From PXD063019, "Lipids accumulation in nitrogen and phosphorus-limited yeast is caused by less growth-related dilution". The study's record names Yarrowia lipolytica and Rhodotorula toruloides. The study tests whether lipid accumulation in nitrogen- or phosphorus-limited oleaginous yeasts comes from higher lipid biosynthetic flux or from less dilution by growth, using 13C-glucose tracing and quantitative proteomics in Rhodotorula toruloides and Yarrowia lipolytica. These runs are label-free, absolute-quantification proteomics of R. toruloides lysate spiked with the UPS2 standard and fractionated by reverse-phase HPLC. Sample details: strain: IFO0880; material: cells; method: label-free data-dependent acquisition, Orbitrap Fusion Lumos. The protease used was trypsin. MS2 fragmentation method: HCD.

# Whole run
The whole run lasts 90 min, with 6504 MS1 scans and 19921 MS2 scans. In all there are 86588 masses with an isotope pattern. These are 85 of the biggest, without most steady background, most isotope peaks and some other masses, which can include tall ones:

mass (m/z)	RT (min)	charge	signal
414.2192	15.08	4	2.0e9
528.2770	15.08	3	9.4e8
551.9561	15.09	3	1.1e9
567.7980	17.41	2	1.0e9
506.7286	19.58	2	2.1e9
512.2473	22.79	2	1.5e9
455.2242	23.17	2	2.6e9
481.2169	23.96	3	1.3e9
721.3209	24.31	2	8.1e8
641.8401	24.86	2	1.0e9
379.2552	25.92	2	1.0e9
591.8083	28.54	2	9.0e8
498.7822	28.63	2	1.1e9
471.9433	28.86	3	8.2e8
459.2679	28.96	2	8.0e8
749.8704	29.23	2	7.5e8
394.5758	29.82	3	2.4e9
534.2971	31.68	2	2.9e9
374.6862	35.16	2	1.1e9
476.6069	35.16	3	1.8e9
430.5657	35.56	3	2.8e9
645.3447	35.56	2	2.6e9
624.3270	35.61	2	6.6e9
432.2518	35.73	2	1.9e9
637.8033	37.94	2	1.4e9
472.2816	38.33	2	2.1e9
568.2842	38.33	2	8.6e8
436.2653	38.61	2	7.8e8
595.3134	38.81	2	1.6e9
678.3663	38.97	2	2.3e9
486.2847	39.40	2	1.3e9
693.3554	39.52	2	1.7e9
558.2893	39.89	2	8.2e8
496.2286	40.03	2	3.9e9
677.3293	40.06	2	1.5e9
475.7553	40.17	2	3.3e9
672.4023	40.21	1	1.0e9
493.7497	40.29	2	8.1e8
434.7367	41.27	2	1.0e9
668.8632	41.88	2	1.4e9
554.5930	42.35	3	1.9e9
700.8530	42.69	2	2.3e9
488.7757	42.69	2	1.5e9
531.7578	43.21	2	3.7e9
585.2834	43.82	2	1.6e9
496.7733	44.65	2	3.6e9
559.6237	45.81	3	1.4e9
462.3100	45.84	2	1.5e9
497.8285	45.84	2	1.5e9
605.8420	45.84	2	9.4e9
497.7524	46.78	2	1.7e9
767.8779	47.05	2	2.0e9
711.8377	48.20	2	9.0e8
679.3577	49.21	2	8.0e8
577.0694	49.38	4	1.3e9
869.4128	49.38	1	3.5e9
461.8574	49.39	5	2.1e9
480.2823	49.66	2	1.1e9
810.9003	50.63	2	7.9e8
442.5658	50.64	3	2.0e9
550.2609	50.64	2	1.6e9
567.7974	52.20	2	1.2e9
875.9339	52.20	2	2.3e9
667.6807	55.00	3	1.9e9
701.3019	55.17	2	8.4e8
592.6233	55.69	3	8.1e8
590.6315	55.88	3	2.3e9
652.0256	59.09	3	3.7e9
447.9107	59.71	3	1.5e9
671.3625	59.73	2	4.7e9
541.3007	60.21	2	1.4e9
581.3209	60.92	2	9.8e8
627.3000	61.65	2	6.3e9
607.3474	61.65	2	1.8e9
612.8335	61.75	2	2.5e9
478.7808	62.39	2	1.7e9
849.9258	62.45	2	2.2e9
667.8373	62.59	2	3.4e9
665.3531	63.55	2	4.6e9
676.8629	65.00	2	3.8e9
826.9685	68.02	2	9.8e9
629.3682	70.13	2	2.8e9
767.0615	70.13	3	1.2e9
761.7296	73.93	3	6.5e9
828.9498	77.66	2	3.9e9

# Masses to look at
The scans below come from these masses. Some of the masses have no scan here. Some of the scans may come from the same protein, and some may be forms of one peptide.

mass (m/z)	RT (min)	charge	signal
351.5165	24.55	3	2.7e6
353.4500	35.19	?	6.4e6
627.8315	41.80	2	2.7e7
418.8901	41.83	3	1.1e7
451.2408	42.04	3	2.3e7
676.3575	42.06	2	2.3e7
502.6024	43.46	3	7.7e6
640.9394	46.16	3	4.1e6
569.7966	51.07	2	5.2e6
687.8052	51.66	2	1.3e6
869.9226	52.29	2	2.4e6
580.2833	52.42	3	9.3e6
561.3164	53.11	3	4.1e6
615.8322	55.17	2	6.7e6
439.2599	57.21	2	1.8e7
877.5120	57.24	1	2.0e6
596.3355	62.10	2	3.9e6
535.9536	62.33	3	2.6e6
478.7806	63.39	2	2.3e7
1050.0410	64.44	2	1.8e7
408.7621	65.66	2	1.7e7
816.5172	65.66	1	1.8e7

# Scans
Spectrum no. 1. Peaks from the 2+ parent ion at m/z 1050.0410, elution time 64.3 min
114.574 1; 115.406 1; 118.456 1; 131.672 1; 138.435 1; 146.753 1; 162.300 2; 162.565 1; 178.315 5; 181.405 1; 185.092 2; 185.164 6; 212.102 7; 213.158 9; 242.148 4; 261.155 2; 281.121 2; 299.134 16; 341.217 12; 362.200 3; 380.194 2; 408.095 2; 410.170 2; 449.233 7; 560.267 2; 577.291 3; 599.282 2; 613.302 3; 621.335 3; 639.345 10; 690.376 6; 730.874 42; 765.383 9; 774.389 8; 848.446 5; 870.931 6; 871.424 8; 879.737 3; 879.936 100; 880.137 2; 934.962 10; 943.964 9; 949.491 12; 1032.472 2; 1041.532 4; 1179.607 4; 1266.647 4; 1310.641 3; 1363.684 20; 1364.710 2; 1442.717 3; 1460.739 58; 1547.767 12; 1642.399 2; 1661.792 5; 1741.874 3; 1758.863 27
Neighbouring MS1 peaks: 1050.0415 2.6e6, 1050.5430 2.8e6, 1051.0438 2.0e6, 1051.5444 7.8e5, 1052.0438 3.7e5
Explained peaks: 261.155 y2 +NK, 362.200 y3 +T, 449.233 y4 +S, 577.291 y5 +Q, 690.376 y6 +L, 848.446 y8 +SA, 949.491 y9 +T, 1179.607 y11 +MV, 1363.684 y13 +PS, 1460.739 y14 +P, 730.874 y14++, 1547.767 y15 +S, 774.389 y15++, 1758.863 y17 +PN, 879.936 y17++, 943.964 y18++ +Q, 213.158 b2 +VL, 341.217 b3 +Q, 639.345 b6 +PNS, 560.267 y5-NH3, 1442.717 y14-H2O, 765.383 y15-H2O++, 870.931 y17-H2O++, 871.424 y17-NH3++, 934.962 y18-H2O++, 621.335 b6-H2O, 185.164 a2, 1041.532 p-NH3++, 185.092 int(SP), 212.102 int(PN), 242.148 int(LQ), 281.121 int(PNS-H2O), 299.134 int(PNS), 613.302 int(PPSMVT)
Match: VLQPNSPPSMVTSALQSTNK, probability 99%
Source protein: Mechanosensitive ion channel protein (FGENESH: predicted gene_3.62, A0A0K3CB35)

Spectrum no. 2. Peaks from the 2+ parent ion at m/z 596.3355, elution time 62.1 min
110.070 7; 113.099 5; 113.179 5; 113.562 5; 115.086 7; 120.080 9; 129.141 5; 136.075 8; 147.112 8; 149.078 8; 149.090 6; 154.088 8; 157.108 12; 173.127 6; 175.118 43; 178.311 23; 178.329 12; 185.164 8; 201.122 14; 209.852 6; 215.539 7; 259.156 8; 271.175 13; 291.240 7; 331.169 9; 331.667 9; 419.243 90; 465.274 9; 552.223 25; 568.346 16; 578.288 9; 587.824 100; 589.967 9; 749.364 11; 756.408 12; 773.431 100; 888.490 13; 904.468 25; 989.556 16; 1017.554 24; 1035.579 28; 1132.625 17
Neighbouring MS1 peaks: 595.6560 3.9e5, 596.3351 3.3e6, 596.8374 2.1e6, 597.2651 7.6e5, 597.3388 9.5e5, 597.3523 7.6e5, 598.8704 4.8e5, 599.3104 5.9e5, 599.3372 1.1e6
Explained peaks: 175.118 y1 +R, 419.243 y3 +MI, 888.490 y8, 1035.579 y9 +F, 773.431 b7, 904.468 b8 +M, 1017.554 b9 +I, 157.108 y1-H2O, 271.175 y2-NH3, 756.408 b7-NH3, 989.556 a9, 587.824 p-NH3++, 120.080 imm F
Match: RFAIVADMIR, probability 98%
Source protein: BY PROTMAP: gi|472587935|gb|EMS25431.1| a-pheromone processing metallopeptidase ste23 [Rhodosporidium toruloides NP11] gi|647401563|emb|CDR47887.1| RHTO0S15e03290g1_1 [Rhodosporidium toruloides] (FGENESH: predicted gene_7.401, A0A0K3CI19)

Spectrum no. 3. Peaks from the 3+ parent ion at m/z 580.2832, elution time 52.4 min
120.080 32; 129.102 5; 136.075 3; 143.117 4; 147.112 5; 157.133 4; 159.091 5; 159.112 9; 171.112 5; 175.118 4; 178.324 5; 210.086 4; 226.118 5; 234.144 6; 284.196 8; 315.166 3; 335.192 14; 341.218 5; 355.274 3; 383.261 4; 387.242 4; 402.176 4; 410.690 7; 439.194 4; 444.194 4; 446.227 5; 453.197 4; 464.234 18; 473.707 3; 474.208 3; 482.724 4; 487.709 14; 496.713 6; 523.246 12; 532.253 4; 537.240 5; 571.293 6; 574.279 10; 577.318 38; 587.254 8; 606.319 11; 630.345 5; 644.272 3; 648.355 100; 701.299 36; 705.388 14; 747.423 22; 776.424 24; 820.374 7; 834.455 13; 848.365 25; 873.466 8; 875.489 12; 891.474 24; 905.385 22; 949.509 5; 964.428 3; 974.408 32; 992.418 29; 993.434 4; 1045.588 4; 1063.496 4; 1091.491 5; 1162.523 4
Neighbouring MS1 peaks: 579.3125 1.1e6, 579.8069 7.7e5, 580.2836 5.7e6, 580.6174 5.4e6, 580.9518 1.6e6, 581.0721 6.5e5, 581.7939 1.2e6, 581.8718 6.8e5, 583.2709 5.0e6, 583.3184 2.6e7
Explained peaks: 147.112 y1 +K, 234.144 y2 +S, 335.192 y3 +T, 464.234 y4 +E, 577.318 y5 +L, 648.355 y6 +A, 747.423 y7 +V, 834.455 y8 +S, 891.474 y9 +G, 587.254 b4, 644.272 b5 +G, 701.299 b6 +G, 848.365 b7 +F, 905.385 b8 +G, 453.197 b8++, 992.418 b9 +S, 496.713 b9++, 1091.491 b10 +V, 1162.523 b11 +A, 129.102 y1-H2O, 446.227 y4-H2O, 630.345 y6-H2O, 873.466 y9-H2O, 444.194 b8-H2O++, 974.408 b9-H2O, 487.709 b9-H2O++, 537.240 b10-H2O++, 820.374 a7, 964.428 a9, 1063.496 a10, 574.279 p-H2O+++, 143.117 int(VA-CO), 171.112 int(VA), 284.196 int(VAL), 315.166 int(GSVA), 120.080 imm F, 159.091 imm W
Match: WRDEGGFGSVALETSK, probability 95%
Source protein: Uncharacterized protein (AAT19DRAFT_14731, A0A2T0A8N6)

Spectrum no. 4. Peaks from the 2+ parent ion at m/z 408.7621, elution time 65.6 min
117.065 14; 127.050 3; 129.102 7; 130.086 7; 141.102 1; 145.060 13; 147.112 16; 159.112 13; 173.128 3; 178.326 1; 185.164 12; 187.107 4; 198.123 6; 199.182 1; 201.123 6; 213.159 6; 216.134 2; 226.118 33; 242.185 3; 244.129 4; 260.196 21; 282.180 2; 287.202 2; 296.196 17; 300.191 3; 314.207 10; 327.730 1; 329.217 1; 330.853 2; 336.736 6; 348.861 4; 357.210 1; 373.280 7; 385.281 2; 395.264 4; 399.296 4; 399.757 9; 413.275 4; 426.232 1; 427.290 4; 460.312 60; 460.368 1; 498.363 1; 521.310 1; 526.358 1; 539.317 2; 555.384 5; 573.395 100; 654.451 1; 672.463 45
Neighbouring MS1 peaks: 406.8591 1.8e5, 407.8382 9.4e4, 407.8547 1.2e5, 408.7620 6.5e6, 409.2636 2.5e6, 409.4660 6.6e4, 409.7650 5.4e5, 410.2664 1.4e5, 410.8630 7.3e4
Explained peaks: 147.112 y1 +K, 260.196 y2 +L, 373.280 y3 +L, 460.312 y4 +S, 573.395 y5 +L, 287.202 y5++, 672.463 y6 +V, 336.736 y6++, 145.060 b2 +GS, 244.129 b3 +V, 357.210 b4 +L, 129.102 y1-H2O, 130.086 y1-NH3, 242.185 y2-H2O, 555.384 y5-H2O, 654.451 y6-H2O, 327.730 y6-H2O++, 127.050 b2-H2O, 226.118 b3-H2O, 426.232 b5-H2O, 539.317 b6-H2O, 117.065 a2, 216.134 a3, 329.217 a4, 399.757 p-H2O++, 159.112 int(SV-CO), 173.128 int(LS-CO), 185.164 int(VL-CO), 187.107 int(SV), 201.123 int(LS), 213.159 int(VL), 282.180 int(SVL-H2O), 296.196 int(LSL-H2O), 300.191 int(SVL), 314.207 int(LSL), 413.275 int(VLSL), 427.290 int(LSLL)
Match: GSVLSLLK, probability 95%
Source protein: BY PROTMAP: gi|472587935|gb|EMS25431.1| a-pheromone processing metallopeptidase ste23 [Rhodosporidium toruloides NP11] gi|647401563|emb|CDR47887.1| RHTO0S15e03290g1_1 [Rhodosporidium toruloides] (FGENESH: predicted gene_7.401, A0A0K3CI19)

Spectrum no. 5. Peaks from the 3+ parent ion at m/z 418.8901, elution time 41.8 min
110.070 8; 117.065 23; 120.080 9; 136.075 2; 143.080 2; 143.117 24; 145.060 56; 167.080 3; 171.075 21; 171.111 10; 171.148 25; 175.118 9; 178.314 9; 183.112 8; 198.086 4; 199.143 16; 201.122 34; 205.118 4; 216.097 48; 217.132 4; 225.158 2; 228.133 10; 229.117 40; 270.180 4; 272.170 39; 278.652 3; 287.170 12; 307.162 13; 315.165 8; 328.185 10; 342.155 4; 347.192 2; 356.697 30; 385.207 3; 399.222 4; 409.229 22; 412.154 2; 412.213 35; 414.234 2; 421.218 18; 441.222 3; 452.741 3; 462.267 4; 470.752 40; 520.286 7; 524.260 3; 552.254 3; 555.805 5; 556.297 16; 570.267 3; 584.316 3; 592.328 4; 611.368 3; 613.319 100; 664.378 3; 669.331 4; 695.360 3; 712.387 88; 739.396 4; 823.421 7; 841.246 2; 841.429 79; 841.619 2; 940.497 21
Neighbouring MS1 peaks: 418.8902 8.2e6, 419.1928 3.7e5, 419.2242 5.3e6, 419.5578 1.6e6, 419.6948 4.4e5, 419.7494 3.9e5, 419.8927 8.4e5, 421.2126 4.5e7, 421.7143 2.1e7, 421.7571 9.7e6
Explained peaks: 175.118 y1 +R, 272.170 y2 +P, 409.229 y3 +H, 205.118 y3++, 556.297 y4 +F, 278.652 y4++, 613.319 y5 +G, 307.162 y5++, 712.387 y6 +V, 356.697 y6++, 841.429 y7 +E, 421.218 y7++, 940.497 y8 +V, 470.752 y8++, 520.286 y9++ +V, 347.192 y9+++, 555.805 y10++ +A, 584.316 y11++ +G, 145.060 b2 +SG, 216.097 b3 +A, 315.165 b4 +V, 414.234 b5 +V, 695.360 y6-NH3, 823.421 y7-H2O, 412.213 y7-H2O++, 198.086 b3-H2O, 117.065 a2, 287.170 a4, 143.117 int(AV-CO), 171.111 int(AV), 171.148 int(VV-CO), 199.143 int(VV), 201.122 int(VE-CO), 228.133 int(GAV), 229.117 int(VE), 270.180 int(AVV), 328.185 int(VVE), 342.155 int(GFH), 385.207 int(VEVG), 399.222 int(AVVE), 441.222 int(VGFH), 110.070 imm H, 120.080 imm F
Match: SGAVVEVGFHPR, probability 99%
Source protein: Uncharacterized protein (AAT19DRAFT_14731, A0A2T0A8N6)

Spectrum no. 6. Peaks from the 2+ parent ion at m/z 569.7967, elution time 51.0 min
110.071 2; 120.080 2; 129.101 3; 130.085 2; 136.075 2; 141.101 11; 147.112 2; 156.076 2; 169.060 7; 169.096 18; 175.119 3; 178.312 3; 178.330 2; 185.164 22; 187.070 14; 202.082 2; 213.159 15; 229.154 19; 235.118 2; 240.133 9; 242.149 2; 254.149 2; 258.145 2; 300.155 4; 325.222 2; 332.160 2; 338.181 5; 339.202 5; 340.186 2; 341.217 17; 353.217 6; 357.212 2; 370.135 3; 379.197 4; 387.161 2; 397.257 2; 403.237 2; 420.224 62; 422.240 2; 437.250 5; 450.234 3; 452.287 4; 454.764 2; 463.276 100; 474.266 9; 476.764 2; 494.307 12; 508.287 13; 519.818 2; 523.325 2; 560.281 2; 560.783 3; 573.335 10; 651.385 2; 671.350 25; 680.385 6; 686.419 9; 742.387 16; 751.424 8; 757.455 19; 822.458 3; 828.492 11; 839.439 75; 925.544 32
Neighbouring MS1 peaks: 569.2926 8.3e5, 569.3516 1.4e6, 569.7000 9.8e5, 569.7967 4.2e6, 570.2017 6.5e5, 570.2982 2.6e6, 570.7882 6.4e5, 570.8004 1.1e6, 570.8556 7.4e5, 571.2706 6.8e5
Explained peaks: 175.119 y1 +R, 338.181 y2 +Y, 437.250 y3 +V, 508.287 y4 +A, 671.350 y5 +Y, 742.387 y6 +A, 839.439 y7 +P, 420.224 y7++, 476.764 y8++ +L, 187.070 b2 +EG, 300.155 b3 +L, 169.060 b2-H2O, 379.197 b4-H2O, 450.234 b5-H2O, 332.160 int(PAY), 339.202 int(GLPA), 136.075 imm Y
Match: EGLPAYAVYR, probability 99%
Source protein: BY PROTMAP: gi|472587935|gb|EMS25431.1| a-pheromone processing metallopeptidase ste23 [Rhodosporidium toruloides NP11] gi|647401563|emb|CDR47887.1| RHTO0S15e03290g1_1 [Rhodosporidium toruloides] (FGENESH: predicted gene_7.401, A0A0K3CI19)
Another precursor seems to contribute: VLPAALVAQQK/2 at m/z 569.35, with 147.112 y1, 213.159 b2, 452.287 b5, 474.266 y4, 573.335 y5, 686.419 y6, 757.455 y7, 828.492 y8, 925.544 y9

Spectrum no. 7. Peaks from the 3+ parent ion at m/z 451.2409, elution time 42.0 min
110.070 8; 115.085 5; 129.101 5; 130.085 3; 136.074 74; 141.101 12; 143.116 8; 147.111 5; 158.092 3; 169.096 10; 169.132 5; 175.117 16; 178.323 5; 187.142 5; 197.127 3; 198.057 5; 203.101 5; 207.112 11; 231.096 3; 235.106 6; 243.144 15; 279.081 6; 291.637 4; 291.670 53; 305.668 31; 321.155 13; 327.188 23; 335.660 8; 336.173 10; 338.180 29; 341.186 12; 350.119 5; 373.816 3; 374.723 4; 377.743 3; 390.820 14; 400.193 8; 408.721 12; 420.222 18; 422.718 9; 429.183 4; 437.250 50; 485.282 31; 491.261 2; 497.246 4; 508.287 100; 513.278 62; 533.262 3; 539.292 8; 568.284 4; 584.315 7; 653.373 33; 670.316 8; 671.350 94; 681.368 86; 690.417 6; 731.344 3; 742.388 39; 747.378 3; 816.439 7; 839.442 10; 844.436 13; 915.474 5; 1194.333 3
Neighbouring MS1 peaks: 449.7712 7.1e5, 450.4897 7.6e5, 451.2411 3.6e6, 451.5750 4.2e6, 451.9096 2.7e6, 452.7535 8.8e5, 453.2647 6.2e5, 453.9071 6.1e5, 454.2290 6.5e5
Against scan 6, this peptide measures about 213.12 Da heavier. Recurring here: that scan's y1, y2, y3, y4, y5, y6, y7 and y7++. Shifted by that mass: that scan's b2 to 400.193 (b4 here), b3 to 513.278 (b5 here).
Explained peaks: 175.117 y1 +R, 338.180 y2 +Y, 437.250 y3 +V, 508.287 y4 +A, 671.350 y5 +Y, 336.173 y5++, 742.388 y6 +A, 839.442 y7 +P, 420.222 y7++, 400.193 b4, 513.278 b5 +L, 305.668 b6++ +P, 681.368 b7 +A, 341.186 b7++, 844.436 b8 +Y, 422.718 b8++, 915.474 b9 +A, 158.092 y1-NH3, 321.155 y2-NH3, 491.261 y4-NH3, 485.282 a5, 653.373 a7, 816.439 a8, 141.101 int(PA-CO), 169.096 int(PA), 207.112 int(AY-CO), 235.106 int(AY), 136.074 imm Y
Match: GREGLPAYAVYR, probability 99%
Source protein: BY PROTMAP: gi|472587935|gb|EMS25431.1| a-pheromone processing metallopeptidase ste23 [Rhodosporidium toruloides NP11] gi|647401563|emb|CDR47887.1| RHTO0S15e03290g1_1 [Rhodosporidium toruloides] (FGENESH: predicted gene_7.401, A0A0K3CI19)

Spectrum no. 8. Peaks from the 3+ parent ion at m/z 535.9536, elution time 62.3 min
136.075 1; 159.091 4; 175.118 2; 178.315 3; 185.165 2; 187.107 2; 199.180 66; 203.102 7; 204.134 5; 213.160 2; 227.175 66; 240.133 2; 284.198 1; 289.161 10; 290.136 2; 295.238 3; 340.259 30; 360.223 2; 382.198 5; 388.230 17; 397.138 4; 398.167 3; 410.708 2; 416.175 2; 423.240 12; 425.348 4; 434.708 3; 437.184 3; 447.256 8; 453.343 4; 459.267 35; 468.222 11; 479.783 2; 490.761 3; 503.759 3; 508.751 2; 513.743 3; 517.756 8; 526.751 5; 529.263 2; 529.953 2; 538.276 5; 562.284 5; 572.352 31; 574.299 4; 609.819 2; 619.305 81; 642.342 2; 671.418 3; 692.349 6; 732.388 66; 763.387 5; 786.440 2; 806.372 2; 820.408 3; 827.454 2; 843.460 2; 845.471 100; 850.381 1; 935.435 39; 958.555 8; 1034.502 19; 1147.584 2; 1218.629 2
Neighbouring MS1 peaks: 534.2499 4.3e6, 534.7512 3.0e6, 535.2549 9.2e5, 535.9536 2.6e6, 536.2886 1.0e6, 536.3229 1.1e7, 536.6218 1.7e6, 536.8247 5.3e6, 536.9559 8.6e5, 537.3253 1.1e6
Explained peaks: 175.118 y1 +R, 289.161 y3 +GG, 388.230 y4 +V, 459.267 y5 +A, 572.352 y6 +L, 671.418 y7 +V, 786.440 y8 +D, 843.460 y9 +G, 538.276 b4, 692.349 b6 +PG, 763.387 b7 +A, 382.198 b7++, 820.408 b8 +G, 410.708 b8++, 935.435 b9 +D, 468.222 b9++, 1034.502 b10 +V, 517.756 b10++, 1147.584 b11 +L, 574.299 b11++, 1218.629 b12 +A, 609.819 b12++, 508.751 b10-H2O++, 529.953 p-H2O+++, 284.198 int(VLA), 398.167 int(PGAGD)
Match: FRFSPGAGDVLAVGGR, probability 99%
Source protein: Uncharacterized protein (AAT19DRAFT_14731, A0A2T0A8N6)

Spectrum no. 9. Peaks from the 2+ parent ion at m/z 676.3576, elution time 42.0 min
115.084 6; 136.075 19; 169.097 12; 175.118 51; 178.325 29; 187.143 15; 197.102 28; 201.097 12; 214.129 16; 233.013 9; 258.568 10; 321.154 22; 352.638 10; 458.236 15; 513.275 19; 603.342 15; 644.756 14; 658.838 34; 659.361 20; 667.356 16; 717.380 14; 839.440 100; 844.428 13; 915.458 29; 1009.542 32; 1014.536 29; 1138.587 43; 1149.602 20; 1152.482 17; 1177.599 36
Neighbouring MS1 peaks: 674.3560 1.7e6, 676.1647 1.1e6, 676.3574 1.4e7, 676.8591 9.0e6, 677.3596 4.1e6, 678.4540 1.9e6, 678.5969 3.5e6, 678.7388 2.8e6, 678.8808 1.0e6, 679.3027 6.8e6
Same neutral mass as scan 7, at another charge and at about the same time. Recurring here: scan 7's b5, b8, b9, y1 and y7.
Explained peaks: 175.118 y1 +R, 839.440 y7, 1009.542 y9 +GL, 1138.587 y10 +E, 214.129 b2 +GR, 513.275 b5 +EGL, 844.428 b8 +PAY, 915.458 b9 +A, 458.236 b9++, 1014.536 b10 +V, 1177.599 b11 +Y, 321.154 y2-NH3, 197.102 b2-NH3, 1149.602 a11, 667.356 p-H2O++, 169.097 int(PA), 136.075 imm Y
Match: GREGLPAYAVYR, probability 99%
Source protein: BY PROTMAP: gi|472587935|gb|EMS25431.1| a-pheromone processing metallopeptidase ste23 [Rhodosporidium toruloides NP11] gi|647401563|emb|CDR47887.1| RHTO0S15e03290g1_1 [Rhodosporidium toruloides] (FGENESH: predicted gene_7.401, A0A0K3CI19)

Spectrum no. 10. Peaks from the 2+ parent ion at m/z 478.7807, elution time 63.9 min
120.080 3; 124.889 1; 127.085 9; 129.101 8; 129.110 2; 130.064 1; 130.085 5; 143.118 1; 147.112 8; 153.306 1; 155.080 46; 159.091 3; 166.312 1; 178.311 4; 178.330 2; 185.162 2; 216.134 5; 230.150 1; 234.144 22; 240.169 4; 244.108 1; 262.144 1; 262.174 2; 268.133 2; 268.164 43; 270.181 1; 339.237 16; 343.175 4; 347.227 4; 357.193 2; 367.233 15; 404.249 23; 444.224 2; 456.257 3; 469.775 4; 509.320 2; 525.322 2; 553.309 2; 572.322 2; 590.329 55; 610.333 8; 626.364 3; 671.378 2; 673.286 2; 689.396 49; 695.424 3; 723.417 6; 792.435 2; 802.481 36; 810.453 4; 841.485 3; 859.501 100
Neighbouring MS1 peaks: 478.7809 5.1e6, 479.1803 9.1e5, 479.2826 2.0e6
Explained peaks: 147.112 y1 +K, 234.144 y2 +S, 347.227 y3 +L, 404.249 y4 +G, 590.329 y5 +W, 689.396 y6 +V, 802.481 y7 +L, 859.501 y8 +G, 155.080 b2 +PG, 268.164 b3 +L, 367.233 b4 +V, 553.309 b5 +W, 610.333 b6 +G, 723.417 b7 +L, 810.453 b8 +S, 129.101 y1-H2O, 130.085 y1-NH3, 216.134 y2-H2O, 572.322 y5-H2O, 841.485 y8-H2O, 792.435 b8-H2O, 127.085 a2, 240.169 a3, 339.237 a4, 695.424 a7, 469.775 p-H2O++, 244.108 int(WG), 270.181 int(GLV), 343.175 int(VWG), 357.193 int(WGL), 444.224 int(WGLS), 456.257 int(GLVW), 159.091 imm W
Match: PGLVWGLSK, probability 99%
Source protein: Elongation factor 1-beta (FGENESH: predicted gene_11.260, A0A0K3CLT6)

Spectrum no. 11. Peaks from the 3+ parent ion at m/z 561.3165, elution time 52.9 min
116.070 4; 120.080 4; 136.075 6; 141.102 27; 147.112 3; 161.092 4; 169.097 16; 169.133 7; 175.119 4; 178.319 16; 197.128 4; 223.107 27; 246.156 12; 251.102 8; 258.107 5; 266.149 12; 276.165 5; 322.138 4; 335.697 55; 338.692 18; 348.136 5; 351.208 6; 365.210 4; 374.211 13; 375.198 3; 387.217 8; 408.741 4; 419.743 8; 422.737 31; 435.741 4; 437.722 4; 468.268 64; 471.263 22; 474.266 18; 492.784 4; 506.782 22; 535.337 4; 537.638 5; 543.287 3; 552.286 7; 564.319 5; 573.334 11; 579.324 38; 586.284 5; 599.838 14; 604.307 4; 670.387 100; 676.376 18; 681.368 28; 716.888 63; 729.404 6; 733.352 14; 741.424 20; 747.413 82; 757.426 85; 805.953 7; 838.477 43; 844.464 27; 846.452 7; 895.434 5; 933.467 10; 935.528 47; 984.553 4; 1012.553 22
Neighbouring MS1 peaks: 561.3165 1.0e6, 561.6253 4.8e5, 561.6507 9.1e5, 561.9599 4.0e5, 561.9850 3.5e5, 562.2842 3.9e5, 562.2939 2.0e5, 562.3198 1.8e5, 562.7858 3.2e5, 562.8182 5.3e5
Explained peaks: 175.119 y1 +R, 246.156 y2 +A, 375.198 y3 +E, 474.266 y4 +V, 573.334 y5 +V, 670.387 y6 +P, 335.697 y6++, 741.424 y7 +A, 838.477 y8 +P, 419.743 y8++, 935.528 y9 +P, 468.268 y9++, 757.426 y14++, 805.953 y15++ +P, 537.638 y15+++, 169.097 b2 +AP, 266.149 b3 +P, 535.337 b5 +RI, 747.413 b7 +PD, 374.211 b7++, 844.464 b8 +P, 422.737 b8++, 471.263 b9++ +P, 1012.553 b10 +A, 506.782 b10++, 729.404 b7-H2O, 141.102 a2, 169.133 int(PV-CO), 197.128 int(PV), 579.324 int(PRIPD), 676.376 int(PPRIPD)
Match: APPRIPDPPAPVVEAR, probability 99%
Source protein: Vta1 like-domain containing protein (AAT19DRAFT_14056, A0A2T0AAI8)

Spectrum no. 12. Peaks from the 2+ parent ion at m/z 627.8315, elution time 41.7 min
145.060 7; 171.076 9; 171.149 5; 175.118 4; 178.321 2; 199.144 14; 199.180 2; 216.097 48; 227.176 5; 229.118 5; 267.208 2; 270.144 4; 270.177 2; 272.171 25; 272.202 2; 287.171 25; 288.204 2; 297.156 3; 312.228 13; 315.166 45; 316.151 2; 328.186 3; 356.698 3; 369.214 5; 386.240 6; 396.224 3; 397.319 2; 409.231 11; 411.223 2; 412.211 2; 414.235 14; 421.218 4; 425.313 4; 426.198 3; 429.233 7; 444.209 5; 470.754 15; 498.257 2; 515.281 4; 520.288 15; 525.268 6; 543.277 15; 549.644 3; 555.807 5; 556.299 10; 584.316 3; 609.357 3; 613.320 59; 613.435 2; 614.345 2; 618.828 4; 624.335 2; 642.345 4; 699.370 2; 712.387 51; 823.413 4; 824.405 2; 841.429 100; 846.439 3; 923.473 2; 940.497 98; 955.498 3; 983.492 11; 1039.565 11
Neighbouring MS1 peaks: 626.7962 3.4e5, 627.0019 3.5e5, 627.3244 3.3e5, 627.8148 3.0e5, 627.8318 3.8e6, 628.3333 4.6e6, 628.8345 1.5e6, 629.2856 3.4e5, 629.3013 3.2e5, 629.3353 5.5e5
The same neutral mass as scan 5, in a different charge state and at about the same time. Recurring here: that scan's y6++, y7, y7++, y8, y8++, y9++, y10++ and y11++.
Explained peaks: 175.118 y1 +R, 272.171 y2 +P, 409.231 y3 +H, 556.299 y4 +F, 613.320 y5 +G, 712.387 y6 +V, 356.698 y6++, 841.429 y7 +E, 421.218 y7++, 940.497 y8 +V, 470.754 y8++, 1039.565 y9 +V, 520.288 y9++, 555.807 y10++ +A, 584.316 y11++ +G, 145.060 b2 +SG, 216.097 b3 +A, 315.166 b4 +V, 414.235 b5 +V, 543.277 b6 +E, 642.345 b7 +V, 699.370 b8 +G, 846.439 b9 +F, 983.492 b10 +H, 823.413 y7-H2O, 824.405 y7-NH3, 412.211 y7-H2O++, 923.473 y8-NH3, 297.156 b4-H2O, 396.224 b5-H2O, 525.268 b6-H2O, 624.335 b7-H2O, 287.171 a4, 386.240 a5, 515.281 a6, 955.498 a10, 618.828 p-H2O++, 171.149 int(VV-CO), 199.144 int(VV), 229.118 int(VE), 328.186 int(VVE)
Match: SGAVVEVGFHPR, probability 99%
Source protein: Uncharacterized protein (AAT19DRAFT_14731, A0A2T0A8N6)

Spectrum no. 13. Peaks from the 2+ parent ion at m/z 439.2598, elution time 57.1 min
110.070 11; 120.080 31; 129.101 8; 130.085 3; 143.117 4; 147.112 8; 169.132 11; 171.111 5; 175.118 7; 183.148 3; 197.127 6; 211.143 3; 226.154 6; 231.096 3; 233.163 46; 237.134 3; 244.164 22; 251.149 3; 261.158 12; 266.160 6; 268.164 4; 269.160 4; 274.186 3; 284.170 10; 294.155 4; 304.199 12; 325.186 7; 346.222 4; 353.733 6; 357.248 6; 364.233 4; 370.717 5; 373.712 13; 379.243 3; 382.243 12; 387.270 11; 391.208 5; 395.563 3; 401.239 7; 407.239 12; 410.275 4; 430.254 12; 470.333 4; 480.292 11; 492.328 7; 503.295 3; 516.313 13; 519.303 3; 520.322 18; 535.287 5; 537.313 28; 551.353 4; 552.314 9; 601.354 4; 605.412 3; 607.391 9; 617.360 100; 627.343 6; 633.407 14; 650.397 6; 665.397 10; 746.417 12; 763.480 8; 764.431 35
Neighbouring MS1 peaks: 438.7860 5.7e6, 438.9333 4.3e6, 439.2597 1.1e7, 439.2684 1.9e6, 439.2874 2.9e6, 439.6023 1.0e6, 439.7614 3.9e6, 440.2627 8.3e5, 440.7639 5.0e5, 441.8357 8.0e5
Explained peaks: 175.118 y1 +R, 274.186 y2 +V, 387.270 y3 +L, 516.313 y4 +E, 617.360 y5 +T, 764.431 y6 +F, 261.158 b2 +LF, 746.417 y6-H2O, 373.712 y6-H2O++, 233.163 a2, 430.254 p-H2O++, 231.096 int(TE), 120.080 imm F
Match: LFTELVR, probability 95%
Source protein: BY PROTMAP: gi|472587935|gb|EMS25431.1| a-pheromone processing metallopeptidase ste23 [Rhodosporidium toruloides NP11] gi|647401563|emb|CDR47887.1| RHTO0S15e03290g1_1 [Rhodosporidium toruloides] (FGENESH: predicted gene_7.401, A0A0K3CI19)
Another precursor seems to contribute: IPVAGINIGPVHK/3 at m/z 438.93, with 147.112 y1, 211.143 b2, 284.170 y2, 480.292 y4, 537.313 y5, 551.353 b6, 650.397 y6, 665.397 b7

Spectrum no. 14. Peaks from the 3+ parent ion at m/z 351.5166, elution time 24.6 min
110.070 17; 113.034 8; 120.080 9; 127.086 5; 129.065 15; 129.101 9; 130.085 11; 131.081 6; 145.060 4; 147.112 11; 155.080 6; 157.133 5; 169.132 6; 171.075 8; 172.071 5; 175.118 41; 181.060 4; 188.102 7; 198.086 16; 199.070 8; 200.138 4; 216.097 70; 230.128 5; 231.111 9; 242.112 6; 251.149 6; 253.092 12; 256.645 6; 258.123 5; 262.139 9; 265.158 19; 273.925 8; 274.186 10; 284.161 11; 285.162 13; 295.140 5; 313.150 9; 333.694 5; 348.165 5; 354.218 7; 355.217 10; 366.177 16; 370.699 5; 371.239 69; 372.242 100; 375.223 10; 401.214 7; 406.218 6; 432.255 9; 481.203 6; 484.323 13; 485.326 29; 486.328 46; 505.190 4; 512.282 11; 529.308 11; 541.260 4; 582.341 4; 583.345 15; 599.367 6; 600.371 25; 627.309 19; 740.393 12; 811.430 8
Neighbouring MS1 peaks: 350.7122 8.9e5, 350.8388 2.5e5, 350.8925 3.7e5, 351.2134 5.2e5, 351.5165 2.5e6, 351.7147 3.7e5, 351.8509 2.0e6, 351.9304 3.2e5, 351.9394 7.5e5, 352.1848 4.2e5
Explained peaks: 147.112 y1 +K, 262.139 y2 +D, 375.223 y3 +L, 512.282 y4 +H, 256.645 y4++, 627.309 y5 +D, 740.393 y6 +I, 370.699 y6++, 811.430 y7 +A, 406.218 y7++, 155.080 b2 +PG, 242.112 b3 +S, 313.150 b4 +A, 541.260 b6 +ID, 129.101 y1-H2O, 130.085 y1-NH3, 295.140 b4-H2O, 127.086 a2, 110.070 imm H
Match: PGSAIDHLDK, probability 99%
Source protein: BY PROTMAP: gi|472587935|gb|EMS25431.1| a-pheromone processing metallopeptidase ste23 [Rhodosporidium toruloides NP11] gi|647401563|emb|CDR47887.1| RHTO0S15e03290g1_1 [Rhodosporidium toruloides] (FGENESH: predicted gene_7.401, A0A0K3CI19)

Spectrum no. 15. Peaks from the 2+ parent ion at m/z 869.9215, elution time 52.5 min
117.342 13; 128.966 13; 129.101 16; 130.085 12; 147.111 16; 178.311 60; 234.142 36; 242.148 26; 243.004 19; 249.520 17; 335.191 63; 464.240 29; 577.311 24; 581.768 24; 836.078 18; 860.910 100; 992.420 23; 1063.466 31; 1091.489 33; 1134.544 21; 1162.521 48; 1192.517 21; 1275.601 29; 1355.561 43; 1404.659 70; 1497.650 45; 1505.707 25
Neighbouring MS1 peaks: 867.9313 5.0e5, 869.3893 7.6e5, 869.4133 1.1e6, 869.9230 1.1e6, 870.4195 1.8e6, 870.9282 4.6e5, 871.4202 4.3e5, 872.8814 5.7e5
The same neutral mass as scan 3, at another charge and at about the same time. The peaks in common include that scan's b9, b10, b11, y1, y2, y3, y4 and y5.
Explained peaks: 147.111 y1 +K, 234.142 y2 +S, 335.191 y3 +T, 464.240 y4 +E, 577.311 y5 +L, 992.420 b9, 1091.489 b10 +V, 1162.521 b11 +A, 581.768 b11++, 1275.601 b12 +L, 1404.659 b13 +E, 1505.707 b14 +T, 129.101 y1-H2O, 130.085 y1-NH3, 860.910 p-H2O++
Match: WRDEGGFGSVALETSK, probability 90%
Source protein: Uncharacterized protein (AAT19DRAFT_14731, A0A2T0A8N6)

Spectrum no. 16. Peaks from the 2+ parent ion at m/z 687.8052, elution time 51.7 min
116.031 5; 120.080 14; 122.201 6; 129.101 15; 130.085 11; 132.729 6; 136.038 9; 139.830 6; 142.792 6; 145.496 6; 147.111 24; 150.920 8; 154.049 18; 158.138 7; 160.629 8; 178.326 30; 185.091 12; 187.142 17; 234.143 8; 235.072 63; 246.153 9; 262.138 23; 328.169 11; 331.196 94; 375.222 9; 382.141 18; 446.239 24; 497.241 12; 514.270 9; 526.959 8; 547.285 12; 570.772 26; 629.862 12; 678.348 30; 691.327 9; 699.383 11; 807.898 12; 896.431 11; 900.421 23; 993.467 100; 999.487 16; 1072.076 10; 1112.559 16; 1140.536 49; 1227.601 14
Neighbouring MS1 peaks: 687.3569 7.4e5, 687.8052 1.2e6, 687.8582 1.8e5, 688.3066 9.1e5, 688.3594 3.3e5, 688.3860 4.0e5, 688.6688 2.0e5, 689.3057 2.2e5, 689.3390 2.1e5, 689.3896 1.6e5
Explained peaks: 147.111 y1 +K, 446.239 y4 +PAM, 547.285 y5 +T, 896.431 y8 +DYA, 993.467 y9 +P, 497.241 y9++, 1140.536 y10 +F, 570.772 y10++, 235.072 b2 +SM[+15.9949], 382.141 b3 +F, 129.101 y1-H2O, 130.085 y1-NH3, 120.080 imm F
Match: SM[+15.9949]FPDYATPAMK, probability 99%
Source protein: BY PROTMAP: gi|472582096|gb|EMS19798.1| ubiquitin-conjugating enzyme E2 J2 [Rhodosporidium toruloides NP11] gi|647394312|emb|CDR35540.1| RHTO0S01e01618g1_1 [Rhodosporidium toruloides] (FGENESH: predicted gene_10.280, A0A0K3CLJ8)

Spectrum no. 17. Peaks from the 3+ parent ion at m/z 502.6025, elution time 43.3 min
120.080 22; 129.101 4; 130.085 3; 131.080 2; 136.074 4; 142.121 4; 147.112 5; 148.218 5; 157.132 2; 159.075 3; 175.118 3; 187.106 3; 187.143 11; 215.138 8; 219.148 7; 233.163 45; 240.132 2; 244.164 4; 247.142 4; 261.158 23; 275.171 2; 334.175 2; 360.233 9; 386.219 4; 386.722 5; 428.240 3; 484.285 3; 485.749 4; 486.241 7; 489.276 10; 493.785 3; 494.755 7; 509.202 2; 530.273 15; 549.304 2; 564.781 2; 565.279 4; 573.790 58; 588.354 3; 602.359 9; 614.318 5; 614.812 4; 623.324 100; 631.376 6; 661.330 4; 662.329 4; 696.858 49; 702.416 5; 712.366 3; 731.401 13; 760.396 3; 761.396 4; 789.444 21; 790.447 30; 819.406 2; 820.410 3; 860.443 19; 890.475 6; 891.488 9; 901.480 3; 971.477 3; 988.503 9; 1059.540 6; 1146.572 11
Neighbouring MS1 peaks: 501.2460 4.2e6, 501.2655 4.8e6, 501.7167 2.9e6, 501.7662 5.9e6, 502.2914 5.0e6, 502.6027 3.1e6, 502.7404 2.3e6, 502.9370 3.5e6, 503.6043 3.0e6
Explained peaks: 147.112 y1 +K, 489.276 y4 +EGR, 602.359 y5 +I, 731.401 y6 +E, 860.443 y7 +E, 988.503 y8 +Q, 494.755 y8++, 1059.540 y9 +A, 530.273 y9++, 573.790 y10++ +S, 623.324 y11++ +V, 696.858 y12++ +F, 261.158 b2 +IF, 1146.572 b10, 129.101 y1-H2O, 130.085 y1-NH3, 971.477 y8-NH3, 485.749 y8-H2O++, 486.241 y8-NH3++, 564.781 y10-H2O++, 565.279 y10-NH3++, 614.318 y11-H2O++, 614.812 y11-NH3++, 233.163 a2, 131.080 int(SA-CO), 159.075 int(SA), 187.106 int(VS), 219.148 int(FV-CO), 247.142 int(FV), 334.175 int(FVS), 120.080 imm F
Match: IFVSAQEEIEGRK, probability 99%
Source protein: BY PROTMAP: gi|472587935|gb|EMS25431.1| a-pheromone processing metallopeptidase ste23 [Rhodosporidium toruloides NP11] gi|647401563|emb|CDR47887.1| RHTO0S15e03290g1_1 [Rhodosporidium toruloides] (FGENESH: predicted gene_7.401, A0A0K3CI19)

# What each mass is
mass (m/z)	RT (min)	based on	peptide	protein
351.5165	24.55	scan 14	PGSAIDHLDK	BY PROTMAP: gi|472587935|gb|EMS25431.1| a-pheromone processing metallopeptidase ste23 [Rhodosporidium toruloides NP11] gi|647401563|emb|CDR47887.1| RHTO0S15e03290g1_1 [Rhodosporidium toruloides] (A0A0K3CI19)
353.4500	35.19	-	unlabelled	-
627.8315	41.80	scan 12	SGAVVEVGFHPR	Uncharacterized protein (A0A2T0A8N6)
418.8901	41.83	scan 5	SGAVVEVGFHPR	Uncharacterized protein (A0A2T0A8N6)
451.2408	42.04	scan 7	GREGLPAYAVYR	BY PROTMAP: gi|472587935|gb|EMS25431.1| a-pheromone processing metallopeptidase ste23 [Rhodosporidium toruloides NP11] gi|647401563|emb|CDR47887.1| RHTO0S15e03290g1_1 [Rhodosporidium toruloides] (A0A0K3CI19)
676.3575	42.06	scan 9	GREGLPAYAVYR	BY PROTMAP: gi|472587935|gb|EMS25431.1| a-pheromone processing metallopeptidase ste23 [Rhodosporidium toruloides NP11] gi|647401563|emb|CDR47887.1| RHTO0S15e03290g1_1 [Rhodosporidium toruloides] (A0A0K3CI19)
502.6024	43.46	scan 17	IFVSAQEEIEGRK	BY PROTMAP: gi|472587935|gb|EMS25431.1| a-pheromone processing metallopeptidase ste23 [Rhodosporidium toruloides NP11] gi|647401563|emb|CDR47887.1| RHTO0S15e03290g1_1 [Rhodosporidium toruloides] (A0A0K3CI19)
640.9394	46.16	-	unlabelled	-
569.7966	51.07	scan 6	EGLPAYAVYR	BY PROTMAP: gi|472587935|gb|EMS25431.1| a-pheromone processing metallopeptidase ste23 [Rhodosporidium toruloides NP11] gi|647401563|emb|CDR47887.1| RHTO0S15e03290g1_1 [Rhodosporidium toruloides] (A0A0K3CI19)
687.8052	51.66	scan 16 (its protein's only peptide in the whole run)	SM[+15.9949]FPDYATPAMK	BY PROTMAP: gi|472582096|gb|EMS19798.1| ubiquitin-conjugating enzyme E2 J2 [Rhodosporidium toruloides NP11] gi|647394312|emb|CDR35540.1| RHTO0S01e01618g1_1 [Rhodosporidium toruloides] (A0A0K3CLJ8) (rests on one peptide)
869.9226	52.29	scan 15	WRDEGGFGSVALETSK	Uncharacterized protein (A0A2T0A8N6)
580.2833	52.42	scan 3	WRDEGGFGSVALETSK	Uncharacterized protein (A0A2T0A8N6)
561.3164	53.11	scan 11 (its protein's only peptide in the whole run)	APPRIPDPPAPVVEAR	Vta1 like-domain containing protein (A0A2T0AAI8) (rests on one peptide)
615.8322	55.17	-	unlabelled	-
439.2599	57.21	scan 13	LFTELVR	BY PROTMAP: gi|472587935|gb|EMS25431.1| a-pheromone processing metallopeptidase ste23 [Rhodosporidium toruloides NP11] gi|647401563|emb|CDR47887.1| RHTO0S15e03290g1_1 [Rhodosporidium toruloides] (A0A0K3CI19)
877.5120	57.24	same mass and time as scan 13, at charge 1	LFTELVR	BY PROTMAP: gi|472587935|gb|EMS25431.1| a-pheromone processing metallopeptidase ste23 [Rhodosporidium toruloides NP11] gi|647401563|emb|CDR47887.1| RHTO0S15e03290g1_1 [Rhodosporidium toruloides] (A0A0K3CI19)
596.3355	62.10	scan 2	RFAIVADMIR	BY PROTMAP: gi|472587935|gb|EMS25431.1| a-pheromone processing metallopeptidase ste23 [Rhodosporidium toruloides NP11] gi|647401563|emb|CDR47887.1| RHTO0S15e03290g1_1 [Rhodosporidium toruloides] (A0A0K3CI19)
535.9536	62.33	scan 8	FRFSPGAGDVLAVGGR	Uncharacterized protein (A0A2T0A8N6)
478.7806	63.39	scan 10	PGLVWGLSK	Elongation factor 1-beta (A0A0K3CLT6)
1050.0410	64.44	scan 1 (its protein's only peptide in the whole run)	VLQPNSPPSMVTSALQSTNK	Mechanosensitive ion channel protein (A0A0K3CB35) (rests on one peptide)
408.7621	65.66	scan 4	GSVLSLLK	BY PROTMAP: gi|472587935|gb|EMS25431.1| a-pheromone processing metallopeptidase ste23 [Rhodosporidium toruloides NP11] gi|647401563|emb|CDR47887.1| RHTO0S15e03290g1_1 [Rhodosporidium toruloides] (A0A0K3CI19)
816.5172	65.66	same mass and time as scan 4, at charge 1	GSVLSLLK	BY PROTMAP: gi|472587935|gb|EMS25431.1| a-pheromone processing metallopeptidase ste23 [Rhodosporidium toruloides NP11] gi|647401563|emb|CDR47887.1| RHTO0S15e03290g1_1 [Rhodosporidium toruloides] (A0A0K3CI19)

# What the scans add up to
- Scans 2, 4, 6, 7, 9, 13, 14 and 17: 7 peptides of BY PROTMAP: gi|472587935|gb|EMS25431.1| a-pheromone processing metallopeptidase ste23 [Rhodosporidium toruloides NP11] gi|647401563|emb|CDR47887.1| RHTO0S15e03290g1_1 [Rhodosporidium toruloides] (FGENESH: predicted gene_7.401, A0A0K3CI19). These scans cover residues 79-88, 96-107, 400-407, 535-547, 656-662 and 719-728 of its 1130 residues.
- Scans 3, 5, 8, 12 and 15: 3 peptides of Uncharacterized protein (AAT19DRAFT_14731, A0A2T0A8N6). These scans cover residues 449-460, 556-571 and 636-651 of its 781 residues.